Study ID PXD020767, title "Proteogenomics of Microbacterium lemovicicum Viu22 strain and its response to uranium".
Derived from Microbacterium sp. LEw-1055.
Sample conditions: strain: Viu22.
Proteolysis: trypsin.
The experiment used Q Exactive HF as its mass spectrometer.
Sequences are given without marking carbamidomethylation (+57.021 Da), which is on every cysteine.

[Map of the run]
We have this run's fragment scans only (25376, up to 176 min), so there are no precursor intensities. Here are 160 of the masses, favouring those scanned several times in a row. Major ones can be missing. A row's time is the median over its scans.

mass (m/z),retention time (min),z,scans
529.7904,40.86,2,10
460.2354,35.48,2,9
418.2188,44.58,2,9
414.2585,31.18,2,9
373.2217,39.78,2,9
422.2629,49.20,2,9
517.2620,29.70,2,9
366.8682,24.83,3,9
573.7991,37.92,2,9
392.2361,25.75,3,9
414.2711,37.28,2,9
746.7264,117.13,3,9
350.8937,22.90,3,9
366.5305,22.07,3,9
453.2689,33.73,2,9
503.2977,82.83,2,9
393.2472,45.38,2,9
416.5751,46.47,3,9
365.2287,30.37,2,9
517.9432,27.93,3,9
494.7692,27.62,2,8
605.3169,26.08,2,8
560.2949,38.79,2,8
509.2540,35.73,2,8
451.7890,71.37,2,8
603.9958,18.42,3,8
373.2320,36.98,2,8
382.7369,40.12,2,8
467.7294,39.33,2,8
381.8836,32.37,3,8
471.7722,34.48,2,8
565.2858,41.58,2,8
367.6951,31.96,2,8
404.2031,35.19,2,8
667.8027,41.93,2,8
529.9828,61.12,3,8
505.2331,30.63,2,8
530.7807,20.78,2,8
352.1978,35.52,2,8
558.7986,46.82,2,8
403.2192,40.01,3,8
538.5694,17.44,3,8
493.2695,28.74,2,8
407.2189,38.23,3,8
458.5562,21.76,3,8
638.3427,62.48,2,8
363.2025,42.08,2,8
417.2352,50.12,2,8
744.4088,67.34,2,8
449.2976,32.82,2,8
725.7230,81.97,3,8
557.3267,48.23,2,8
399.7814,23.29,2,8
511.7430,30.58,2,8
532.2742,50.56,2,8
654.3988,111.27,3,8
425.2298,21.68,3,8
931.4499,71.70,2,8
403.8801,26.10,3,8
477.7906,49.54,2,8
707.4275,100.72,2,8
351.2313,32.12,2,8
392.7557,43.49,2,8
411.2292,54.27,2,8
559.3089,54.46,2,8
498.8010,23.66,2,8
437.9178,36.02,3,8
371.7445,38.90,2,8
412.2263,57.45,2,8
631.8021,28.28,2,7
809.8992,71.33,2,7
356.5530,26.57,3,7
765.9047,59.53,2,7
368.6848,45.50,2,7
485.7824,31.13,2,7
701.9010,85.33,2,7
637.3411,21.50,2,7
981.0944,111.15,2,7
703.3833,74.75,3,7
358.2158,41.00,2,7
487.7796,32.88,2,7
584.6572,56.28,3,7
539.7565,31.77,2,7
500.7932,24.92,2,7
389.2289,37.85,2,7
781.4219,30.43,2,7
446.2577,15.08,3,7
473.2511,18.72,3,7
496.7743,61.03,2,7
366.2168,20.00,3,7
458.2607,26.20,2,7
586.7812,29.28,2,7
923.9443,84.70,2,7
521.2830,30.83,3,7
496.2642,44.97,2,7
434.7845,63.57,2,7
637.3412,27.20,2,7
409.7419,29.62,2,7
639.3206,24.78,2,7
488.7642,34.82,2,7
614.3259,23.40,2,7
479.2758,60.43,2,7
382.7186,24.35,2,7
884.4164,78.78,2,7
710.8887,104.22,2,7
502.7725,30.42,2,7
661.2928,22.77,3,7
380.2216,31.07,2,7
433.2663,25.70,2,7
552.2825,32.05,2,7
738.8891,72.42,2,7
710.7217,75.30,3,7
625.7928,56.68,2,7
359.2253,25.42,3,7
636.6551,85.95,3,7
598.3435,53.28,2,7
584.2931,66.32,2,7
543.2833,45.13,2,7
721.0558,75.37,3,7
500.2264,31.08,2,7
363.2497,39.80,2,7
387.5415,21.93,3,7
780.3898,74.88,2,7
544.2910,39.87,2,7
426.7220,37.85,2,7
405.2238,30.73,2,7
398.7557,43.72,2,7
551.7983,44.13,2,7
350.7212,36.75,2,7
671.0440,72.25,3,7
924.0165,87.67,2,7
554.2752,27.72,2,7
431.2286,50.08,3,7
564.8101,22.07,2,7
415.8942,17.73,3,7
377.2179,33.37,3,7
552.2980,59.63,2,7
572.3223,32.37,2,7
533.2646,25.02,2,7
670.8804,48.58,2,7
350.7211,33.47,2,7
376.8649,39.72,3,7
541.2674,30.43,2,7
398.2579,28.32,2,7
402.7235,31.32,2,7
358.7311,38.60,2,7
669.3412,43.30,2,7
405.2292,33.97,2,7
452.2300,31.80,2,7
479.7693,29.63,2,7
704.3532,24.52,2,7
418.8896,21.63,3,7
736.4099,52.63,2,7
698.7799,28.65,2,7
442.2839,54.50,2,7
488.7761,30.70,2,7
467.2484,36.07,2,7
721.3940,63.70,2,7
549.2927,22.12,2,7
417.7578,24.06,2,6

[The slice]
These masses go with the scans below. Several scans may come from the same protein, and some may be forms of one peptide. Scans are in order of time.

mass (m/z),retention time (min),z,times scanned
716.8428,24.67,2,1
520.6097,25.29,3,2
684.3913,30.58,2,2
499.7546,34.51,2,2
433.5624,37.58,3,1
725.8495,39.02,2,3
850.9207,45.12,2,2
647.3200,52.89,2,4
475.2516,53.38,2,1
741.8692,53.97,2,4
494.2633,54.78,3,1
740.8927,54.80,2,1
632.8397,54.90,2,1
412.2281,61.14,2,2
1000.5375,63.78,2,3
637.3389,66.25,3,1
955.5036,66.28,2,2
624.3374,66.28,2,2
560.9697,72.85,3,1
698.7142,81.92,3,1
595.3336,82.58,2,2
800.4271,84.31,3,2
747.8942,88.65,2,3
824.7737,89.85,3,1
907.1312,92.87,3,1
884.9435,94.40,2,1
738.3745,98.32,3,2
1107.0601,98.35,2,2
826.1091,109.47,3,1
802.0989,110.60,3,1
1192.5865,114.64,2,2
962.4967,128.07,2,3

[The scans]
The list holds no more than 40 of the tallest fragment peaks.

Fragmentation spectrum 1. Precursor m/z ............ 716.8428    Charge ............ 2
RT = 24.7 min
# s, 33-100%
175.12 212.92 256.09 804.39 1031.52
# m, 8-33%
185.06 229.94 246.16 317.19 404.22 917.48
Top hit: DSAQNLSNQASAAR
ID confidence: high
Peak assignments:
175.12	y1
246.16	y2
317.19	y3
404.22	y4
804.39	y8
917.48	y9
1031.52	y10
185.06	b2-H2O
256.09	b3-H2O

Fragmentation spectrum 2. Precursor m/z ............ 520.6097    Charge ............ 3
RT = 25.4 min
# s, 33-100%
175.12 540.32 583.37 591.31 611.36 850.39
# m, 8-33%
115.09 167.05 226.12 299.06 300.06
Top hit: RQIAAAVGSDTSVER
ID confidence: fairly high
Peak assignments:
175.12	y1
591.31	y5
850.39	y8
540.32	b5
611.36	b6
583.37	a6

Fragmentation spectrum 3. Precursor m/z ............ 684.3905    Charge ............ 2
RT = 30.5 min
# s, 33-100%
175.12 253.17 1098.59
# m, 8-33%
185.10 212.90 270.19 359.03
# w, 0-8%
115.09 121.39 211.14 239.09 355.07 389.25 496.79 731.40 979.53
Top hit: LRPAAQAAAETLR
ID confidence: fairly high
Peak assignments:
175.12	y1
389.25	y3
731.40	y7
1098.59	y11
270.19	b2
979.53	b10
253.17	b2-NH3

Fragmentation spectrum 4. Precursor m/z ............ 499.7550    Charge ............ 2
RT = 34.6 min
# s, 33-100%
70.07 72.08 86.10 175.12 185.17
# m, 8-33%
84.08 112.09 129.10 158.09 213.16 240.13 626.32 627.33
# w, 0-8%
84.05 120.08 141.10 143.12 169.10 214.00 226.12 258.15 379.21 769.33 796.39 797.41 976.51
Top hit: no confident match

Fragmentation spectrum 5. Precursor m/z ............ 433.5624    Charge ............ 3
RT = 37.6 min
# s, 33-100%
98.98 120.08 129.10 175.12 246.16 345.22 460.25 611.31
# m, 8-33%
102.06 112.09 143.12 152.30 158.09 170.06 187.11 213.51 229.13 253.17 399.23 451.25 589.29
Top hit: LREPDVEDVAR
ID confidence: high
Peak assignments:
175.12	y1
246.16	y2
345.22	y3
460.25	y4
589.29	y5
399.23	b3
611.31	b5
158.09	y1-NH3
229.13	y2-NH3
253.17	b2-NH3
102.06	Imm-E
112.09	Imm-R-NH3

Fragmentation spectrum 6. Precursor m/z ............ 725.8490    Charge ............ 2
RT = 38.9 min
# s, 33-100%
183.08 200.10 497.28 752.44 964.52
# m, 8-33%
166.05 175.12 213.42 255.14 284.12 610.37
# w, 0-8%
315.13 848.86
Top hit: AQDGDPDAALPQPR
ID confidence: high
Peak assignments:
175.12	y1
497.28	y4
610.37	y5
752.44	y7
964.52	y9
200.10	b2
315.13	b3
255.14	y2-NH3
183.08	b2-NH3
284.12	internal PDA

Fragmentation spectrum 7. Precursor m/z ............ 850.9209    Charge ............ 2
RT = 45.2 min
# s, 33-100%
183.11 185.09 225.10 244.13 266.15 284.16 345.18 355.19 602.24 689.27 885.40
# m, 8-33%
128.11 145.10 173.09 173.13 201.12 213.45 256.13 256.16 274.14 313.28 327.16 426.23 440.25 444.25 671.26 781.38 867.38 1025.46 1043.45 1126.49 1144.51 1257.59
Top hit: VTTAALTGTPVSHTTED
ID confidence: fairly high
Peak assignments:
602.24	y5
689.27	y6
885.40	y8
1043.45	y10
1144.51	y11
1257.59	y12
201.12	b2
444.25	b5
671.26	y6-H2O
867.38	y8-H2O
1025.46	y10-H2O
1126.49	y11-H2O
183.11	b2-H2O
284.16	b3-H2O
355.19	b4-H2O
426.23	b5-H2O
173.13	a2
145.10	internal TA-CO
173.09	internal TA
225.10	internal SH
244.13	internal TAA
256.13	internal GTP
274.14	internal TTA
345.18	internal TTAA

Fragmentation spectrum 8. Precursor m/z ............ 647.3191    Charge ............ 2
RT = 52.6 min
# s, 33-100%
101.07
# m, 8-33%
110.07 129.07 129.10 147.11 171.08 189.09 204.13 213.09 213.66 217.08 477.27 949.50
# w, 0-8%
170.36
Top hit: TDQPDLFTTAGK
ID confidence: fairly high
Peak assignments:
147.11	y1
204.13	y2
477.27	y5
949.50	y9
217.08	b2
129.10	y1-H2O
189.09	a2
101.07	Imm-Q

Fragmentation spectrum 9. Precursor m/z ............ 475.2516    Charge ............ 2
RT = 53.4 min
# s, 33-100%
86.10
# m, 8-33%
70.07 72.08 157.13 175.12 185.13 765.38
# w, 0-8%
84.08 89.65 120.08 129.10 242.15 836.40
Top hit: IAGMTGMLR
ID confidence: high
Peak assignments:
175.12	y1
765.38	y7
836.40	y8
185.13	b2
242.15	b3
157.13	a2
86.10	Imm-L/I

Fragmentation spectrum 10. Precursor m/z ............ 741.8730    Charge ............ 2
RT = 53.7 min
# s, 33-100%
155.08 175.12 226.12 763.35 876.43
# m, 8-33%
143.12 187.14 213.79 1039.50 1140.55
Top hit: ATAVTYLGCVNGTR
ID confidence: fairly high
Peak assignments:
175.12	y1
763.35	y7
876.43	y8
1039.50	y9
1140.55	y10
155.08	b2-H2O
226.12	b3-H2O

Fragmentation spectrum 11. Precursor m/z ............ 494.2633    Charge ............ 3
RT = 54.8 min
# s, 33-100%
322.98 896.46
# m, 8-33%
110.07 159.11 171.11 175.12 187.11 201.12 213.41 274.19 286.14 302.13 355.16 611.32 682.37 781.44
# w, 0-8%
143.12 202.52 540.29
Top hit: IGDLSVDVAAHEVR
ID confidence: high
Peak assignments:
175.12	y1
274.19	y2
540.29	y4
611.32	y5
682.37	y6
781.44	y7
896.46	y8
171.11	b2
286.14	b3
143.12	a2
159.11	internal SV-CO
187.11	internal SV
201.12	internal LS
302.13	internal SVD
110.07	Imm-H

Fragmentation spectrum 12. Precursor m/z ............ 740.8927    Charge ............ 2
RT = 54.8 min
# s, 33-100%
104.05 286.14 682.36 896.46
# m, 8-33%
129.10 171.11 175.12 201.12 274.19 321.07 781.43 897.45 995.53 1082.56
Same neutral mass as scan 11, in a different charge state and at about the same time. The peaks in common include that scan's b2, b3, y1, y2, y6, y7 and y8.
Top hit: IGDLSVDVAAHEVR
ID confidence: high
Peak assignments:
175.12	y1
274.19	y2
682.36	y6
781.43	y7
896.46	y8
995.53	y9
1082.56	y10
171.11	b2
286.14	b3
201.12	internal LS

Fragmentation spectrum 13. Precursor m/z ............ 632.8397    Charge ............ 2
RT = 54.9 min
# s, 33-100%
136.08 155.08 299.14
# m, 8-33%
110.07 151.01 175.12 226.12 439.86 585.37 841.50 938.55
Top hit: YYPGAQPISIR
ID confidence: fairly high
Peak assignments:
175.12	y1
585.37	y5
841.50	y8
938.55	y9
299.14	a2
155.08	internal PG
226.12	internal QP
136.08	Imm-Y

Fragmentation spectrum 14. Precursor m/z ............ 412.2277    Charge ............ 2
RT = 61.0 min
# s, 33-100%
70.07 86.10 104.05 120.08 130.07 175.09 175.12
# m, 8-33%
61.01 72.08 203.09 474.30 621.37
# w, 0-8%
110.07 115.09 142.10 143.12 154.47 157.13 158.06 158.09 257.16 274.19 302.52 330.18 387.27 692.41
Top hit: MAFSLVR
ID confidence: high
Peak assignments:
175.12	y1
274.19	y2
387.27	y3
474.30	y4
621.37	y5
692.41	y6
203.09	b2
158.09	y1-NH3
257.16	y2-NH3
175.09	a2
72.08	Imm-V
86.10	Imm-L/I
104.05	Imm-M
120.08	Imm-F

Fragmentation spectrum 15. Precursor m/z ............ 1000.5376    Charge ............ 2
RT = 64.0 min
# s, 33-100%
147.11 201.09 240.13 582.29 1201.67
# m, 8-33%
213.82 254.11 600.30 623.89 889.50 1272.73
Top hit: EAAEKAQAALQEAGATVTLK
ID confidence: fairly high
Peak assignments:
147.11	y1
889.50	y9
1201.67	y12
1272.73	y13
201.09	b2
600.30	b6
254.11	b3-H2O
582.29	b6-H2O

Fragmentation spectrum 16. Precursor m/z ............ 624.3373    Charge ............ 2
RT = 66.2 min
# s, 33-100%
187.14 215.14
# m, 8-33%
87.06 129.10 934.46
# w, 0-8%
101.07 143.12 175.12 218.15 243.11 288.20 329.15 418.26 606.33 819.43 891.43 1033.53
Top hit: TLVDNVGMSLAK
ID confidence: high
Peak assignments:
218.15	y2
418.26	y4
606.33	y6
819.43	y8
934.46	y9
1033.53	y10
215.14	b2
129.10	y1-H2O
187.14	a2
87.06	Imm-N

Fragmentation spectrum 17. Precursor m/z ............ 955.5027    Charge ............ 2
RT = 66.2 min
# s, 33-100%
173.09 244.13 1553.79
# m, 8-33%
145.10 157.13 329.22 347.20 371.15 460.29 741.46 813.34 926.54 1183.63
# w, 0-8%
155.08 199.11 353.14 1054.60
Top hit: TAAIPGTDEQGQPAILATR
ID confidence: high
Peak assignments:
347.20	y3
460.29	y4
741.46	y7
926.54	y9
1054.60	y10
1183.63	y11
1553.79	y15
173.09	b2
244.13	b3
155.08	b2-H2O
145.10	a2
371.15	internal PGTD

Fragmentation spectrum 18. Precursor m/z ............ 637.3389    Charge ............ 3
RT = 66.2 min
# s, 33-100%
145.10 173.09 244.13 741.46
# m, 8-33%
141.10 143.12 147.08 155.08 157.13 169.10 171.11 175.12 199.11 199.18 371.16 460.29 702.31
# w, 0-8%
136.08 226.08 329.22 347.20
The same neutral mass as scan 17, in a different charge state and at about the same time. The peaks in common include scan 17's b2, b3, y3, y4 and y7.
Top hit: TAAIPGTDEQGQPAILATR
ID confidence: fairly high
Peak assignments:
175.12	y1
347.20	y3
460.29	y4
741.46	y7
173.09	b2
244.13	b3
155.08	b2-H2O
145.10	a2
141.10	internal PA-CO
169.10	internal PA
371.16	internal PGTD

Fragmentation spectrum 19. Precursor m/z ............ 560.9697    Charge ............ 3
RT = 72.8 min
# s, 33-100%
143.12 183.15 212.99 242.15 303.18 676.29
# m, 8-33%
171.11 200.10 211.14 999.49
Top hit: AVAAAGAVAPLIEEDARG
ID confidence: fairly high
Peak assignments:
303.18	y3
676.29	y6
999.49	y9
171.11	b2
242.15	b3
143.12	a2
183.15	internal PL-CO
200.10	internal AAG
211.14	internal PL

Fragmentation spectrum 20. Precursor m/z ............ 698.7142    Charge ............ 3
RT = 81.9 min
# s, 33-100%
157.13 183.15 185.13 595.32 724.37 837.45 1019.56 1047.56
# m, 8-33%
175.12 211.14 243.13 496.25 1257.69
Top hit: LAIYERETAPILEVYSAR
ID confidence: fairly high
Peak assignments:
175.12	y1
496.25	y4
595.32	y5
724.37	y6
837.45	y7
185.13	b2
1047.56	b9
1257.69	b11
157.13	a2
1019.56	a9
183.15	internal PI-CO
211.14	internal PI
243.13	internal LE

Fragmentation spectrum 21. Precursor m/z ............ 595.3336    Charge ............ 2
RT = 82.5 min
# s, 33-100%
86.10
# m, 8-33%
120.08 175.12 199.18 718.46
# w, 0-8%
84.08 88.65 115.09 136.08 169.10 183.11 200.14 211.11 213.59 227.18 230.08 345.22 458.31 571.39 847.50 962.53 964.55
Top hit: INDEFLLAVR
ID confidence: high
Peak assignments:
175.12	y1
345.22	y3
458.31	y4
571.39	y5
718.46	y6
847.50	y7
962.53	y8
211.11	b2-NH3
200.14	a2
199.18	internal LL-CO
227.18	internal LL
230.08	internal ND
86.10	Imm-L/I
120.08	Imm-F

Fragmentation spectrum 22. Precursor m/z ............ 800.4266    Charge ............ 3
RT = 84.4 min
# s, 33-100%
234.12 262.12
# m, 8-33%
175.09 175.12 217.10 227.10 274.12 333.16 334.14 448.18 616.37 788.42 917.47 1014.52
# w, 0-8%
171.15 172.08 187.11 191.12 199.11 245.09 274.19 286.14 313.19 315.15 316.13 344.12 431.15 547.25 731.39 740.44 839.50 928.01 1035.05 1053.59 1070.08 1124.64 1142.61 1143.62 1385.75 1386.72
Top hit: NFADVVVNRLEKPEGDAASLVR
ID confidence: high
Peak assignments:
175.12	y1
274.19	y2
616.37	y6
731.39	y7
788.42	y8
917.47	y9
1014.52	y10
1142.61	y11
262.12	b2
333.16	b3
448.18	b4
547.25	b5
1385.75	b12
245.09	b2-NH3
315.15	b3-H2O
316.13	b3-NH3
431.15	b4-NH3
234.12	a2
199.11	internal PE-CO
227.10	internal PE
286.14	internal ADV
313.19	internal VVN
334.14	internal FAD
1143.62	y11 iso1

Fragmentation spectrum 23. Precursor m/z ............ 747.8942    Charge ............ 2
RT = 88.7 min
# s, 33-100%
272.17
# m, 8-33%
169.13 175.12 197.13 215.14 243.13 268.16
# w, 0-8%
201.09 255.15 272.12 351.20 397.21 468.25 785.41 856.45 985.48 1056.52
Top hit: IEPVAEALGDLDPR
ID confidence: high
Peak assignments:
175.12	y1
272.17	y2
785.41	y7
856.45	y8
1056.52	y10
243.13	b2
255.15	y2-NH3
215.14	a2
169.13	internal PV-CO
197.13	internal PV
201.09	internal AE
268.16	internal PVA
272.12	internal AEA
397.21	internal EPVA
468.25	internal PVAEA

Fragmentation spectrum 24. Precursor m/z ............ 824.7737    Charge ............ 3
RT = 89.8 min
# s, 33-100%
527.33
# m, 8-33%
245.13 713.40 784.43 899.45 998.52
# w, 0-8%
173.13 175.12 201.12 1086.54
Top hit: KKPFETLSLDDLSVDAADPLAAR
ID confidence: fairly high
Peak assignments:
175.12	y1
527.33	y5
713.40	y7
784.43	y8
899.45	y9
998.52	y10
173.13	internal LS-CO
201.12	internal LS
245.13	internal PF

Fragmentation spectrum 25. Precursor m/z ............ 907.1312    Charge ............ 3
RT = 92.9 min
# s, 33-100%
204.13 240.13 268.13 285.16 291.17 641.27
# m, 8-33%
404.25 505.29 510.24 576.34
Top hit: QGVQNMYETDQVRPVLDVAATLSGK
ID confidence: fairly high
Peak assignments:
204.13	y2
291.17	y3
404.25	y4
505.29	y5
576.34	y6
285.16	b3
268.13	b3-NH3
510.24	b5-NH3
641.27	b6-NH3

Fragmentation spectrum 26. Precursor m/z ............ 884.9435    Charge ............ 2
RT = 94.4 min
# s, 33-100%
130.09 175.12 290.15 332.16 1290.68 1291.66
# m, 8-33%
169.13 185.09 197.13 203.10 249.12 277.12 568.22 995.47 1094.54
Top hit: TTFEPVVSNLLYDDR
ID confidence: fairly high
Peak assignments:
175.12	y1
290.15	y2
995.47	y8
1094.54	y9
1290.68	y11
203.10	b2
185.09	b2-H2O
332.16	b3-H2O
169.13	internal PV-CO
197.13	internal PV
249.12	internal TF
277.12	internal FE

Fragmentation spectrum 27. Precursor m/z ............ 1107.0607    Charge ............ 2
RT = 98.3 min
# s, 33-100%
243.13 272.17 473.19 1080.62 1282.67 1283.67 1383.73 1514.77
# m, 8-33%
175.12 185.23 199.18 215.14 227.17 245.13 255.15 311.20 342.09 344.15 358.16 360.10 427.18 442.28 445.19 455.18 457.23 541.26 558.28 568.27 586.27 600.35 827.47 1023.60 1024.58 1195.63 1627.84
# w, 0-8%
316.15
Top hit: IEDDILMTSDGPVNLSAGIPR
ID confidence: high
Peak assignments:
175.12	y1
272.17	y2
442.28	y4
600.35	y6
827.47	y8
1023.60	y10
1080.62	y11
1282.67	y13
1383.73	y14
1514.77	y15
1627.84	y16
243.13	b2
358.16	b3
473.19	b4
586.27	b5
255.15	y2-NH3
455.18	b4-H2O
215.14	a2
445.19	a4
558.28	a5
199.18	internal IL-CO
227.17	internal IL
245.13	internal LM
342.09	internal EDD-H2O
344.15	internal DDI
360.10	internal EDD
457.23	internal DDIL
1283.67	y13 iso1

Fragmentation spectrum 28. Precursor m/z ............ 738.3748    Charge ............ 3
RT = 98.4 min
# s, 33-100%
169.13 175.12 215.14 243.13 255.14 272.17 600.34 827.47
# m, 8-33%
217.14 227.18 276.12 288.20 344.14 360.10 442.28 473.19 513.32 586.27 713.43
Same neutral mass as scan 27, at another charge and at about the same time. Recurring here: scan 27's b2, b4, b5, y1, y2, y4, y6 and y8.
Top hit: IEDDILMTSDGPVNLSAGIPR
ID confidence: high
Peak assignments:
175.12	y1
272.17	y2
442.28	y4
513.32	y5
600.34	y6
713.43	y7
827.47	y8
243.13	b2
473.19	b4
586.27	b5
255.14	y2-NH3
215.14	a2
227.18	internal IL
344.14	internal DDI
360.10	internal EDD

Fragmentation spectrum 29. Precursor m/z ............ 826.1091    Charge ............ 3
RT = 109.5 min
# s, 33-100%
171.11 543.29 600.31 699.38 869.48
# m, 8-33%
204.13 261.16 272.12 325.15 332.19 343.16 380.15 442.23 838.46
Top hit: VAVDGVTLTVPTGSFYGLVGPNGAGK
ID confidence: fairly high
Peak assignments:
204.13	y2
332.19	y4
543.29	y6
600.31	y7
699.38	y8
869.48	y10
171.11	b2
442.23	b5
272.12	internal VDG
343.16	internal AVDG

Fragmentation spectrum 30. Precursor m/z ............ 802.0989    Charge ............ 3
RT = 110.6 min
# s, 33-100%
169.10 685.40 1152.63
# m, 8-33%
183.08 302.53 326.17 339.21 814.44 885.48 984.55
Top hit: AQTDPIDVDALLPAVAEPVSQVR
ID confidence: low
Peak assignments:
685.40	y6
814.44	y7
885.48	y8
984.55	y9
183.08	b2-NH3
169.10	internal PA
326.17	internal DPI
339.21	internal PAVA

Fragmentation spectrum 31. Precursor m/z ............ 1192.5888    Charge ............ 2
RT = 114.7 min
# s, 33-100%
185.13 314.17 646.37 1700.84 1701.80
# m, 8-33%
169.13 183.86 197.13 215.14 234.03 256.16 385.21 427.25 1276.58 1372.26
Top hit: LAEIAADPVEVDDDVADMIINR
ID confidence: fairly high
Peak assignments:
646.37	y5
1276.58	y11
185.13	b2
314.17	b3
427.25	b4
169.13	internal PV-CO
197.13	internal PV
385.21	internal AEIA

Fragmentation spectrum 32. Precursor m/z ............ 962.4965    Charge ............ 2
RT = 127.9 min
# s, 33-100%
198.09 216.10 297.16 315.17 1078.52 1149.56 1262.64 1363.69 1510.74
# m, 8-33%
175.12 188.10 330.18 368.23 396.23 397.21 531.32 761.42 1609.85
Top hit: QSVVFTLADMATELTAAR
ID confidence: high
Peak assignments:
175.12	y1
531.32	y5
761.42	y7
1078.52	y10
1149.56	y11
1262.64	y12
1363.69	y13
1510.74	y14
1609.85	y15
216.10	b2
315.17	b3
198.09	b2-H2O
297.16	b3-H2O
396.23	b4-H2O
397.21	b4-NH3
188.10	a2

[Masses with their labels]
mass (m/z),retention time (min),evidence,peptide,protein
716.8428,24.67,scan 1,DSAQNLSNQASAAR,-
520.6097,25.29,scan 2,RQIAAAVGSDTSVER,-
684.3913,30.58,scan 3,LRPAAQAAAETLR,-
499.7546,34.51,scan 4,unassigned,-
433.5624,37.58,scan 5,LREPDVEDVAR,-
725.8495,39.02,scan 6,AQDGDPDAALPQPR,-
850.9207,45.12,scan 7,VTTAALTGTPVSHTTED,-
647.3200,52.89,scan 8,TDQPDLFTTAGK,a variant or close relative of Acyl-CoA carboxylase subunit beta (A0AAJ5VDB9)
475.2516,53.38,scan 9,IAGMTGMLR,-
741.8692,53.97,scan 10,ATAVTYLGCVNGTR,-
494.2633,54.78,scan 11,IGDLSVDVAAHEVR,-
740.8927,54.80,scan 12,IGDLSVDVAAHEVR,-
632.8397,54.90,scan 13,YYPGAQPISIR,-
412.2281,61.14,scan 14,MAFSLVR,Lipoprotein (A0A4Y3QIA0)
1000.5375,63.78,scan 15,EAAEKAQAALQEAGATVTLK,-
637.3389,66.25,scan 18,TAAIPGTDEQGQPAILATR,-
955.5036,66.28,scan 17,TAAIPGTDEQGQPAILATR,-
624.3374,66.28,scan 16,TLVDNVGMSLAK,-
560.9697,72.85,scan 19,AVAAAGAVAPLIEEDARG,-
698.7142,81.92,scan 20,LAIYERETAPILEVYSAR,-
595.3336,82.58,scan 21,INDEFLLAVR,-
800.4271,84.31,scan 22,NFADVVVNRLEKPEGDAASLVR,-
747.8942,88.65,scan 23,IEPVAEALGDLDPR,a variant or close relative of Lipoprotein (A0A4Y3QIA0)
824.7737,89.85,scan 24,KKPFETLSLDDLSVDAADPLAAR,-
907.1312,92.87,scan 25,QGVQNMYETDQVRPVLDVAATLSGK,-
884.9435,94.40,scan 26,TTFEPVVSNLLYDDR,-
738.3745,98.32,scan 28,IEDDILMTSDGPVNLSAGIPR,-
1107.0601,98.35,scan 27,IEDDILMTSDGPVNLSAGIPR,-
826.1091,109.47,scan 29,VAVDGVTLTVPTGSFYGLVGPNGAGK,-
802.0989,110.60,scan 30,AQTDPIDVDALLPAVAEPVSQVR (uncertain),-
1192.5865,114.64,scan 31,LAEIAADPVEVDDDVADMIINR,-
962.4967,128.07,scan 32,QSVVFTLADMATELTAAR,-

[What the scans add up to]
- Scans 14 and 23: 2 peptides of Lipoprotein (MTE01_05840, A0A4Y3QIA0, Microbacterium testaceum) or of its close relatives.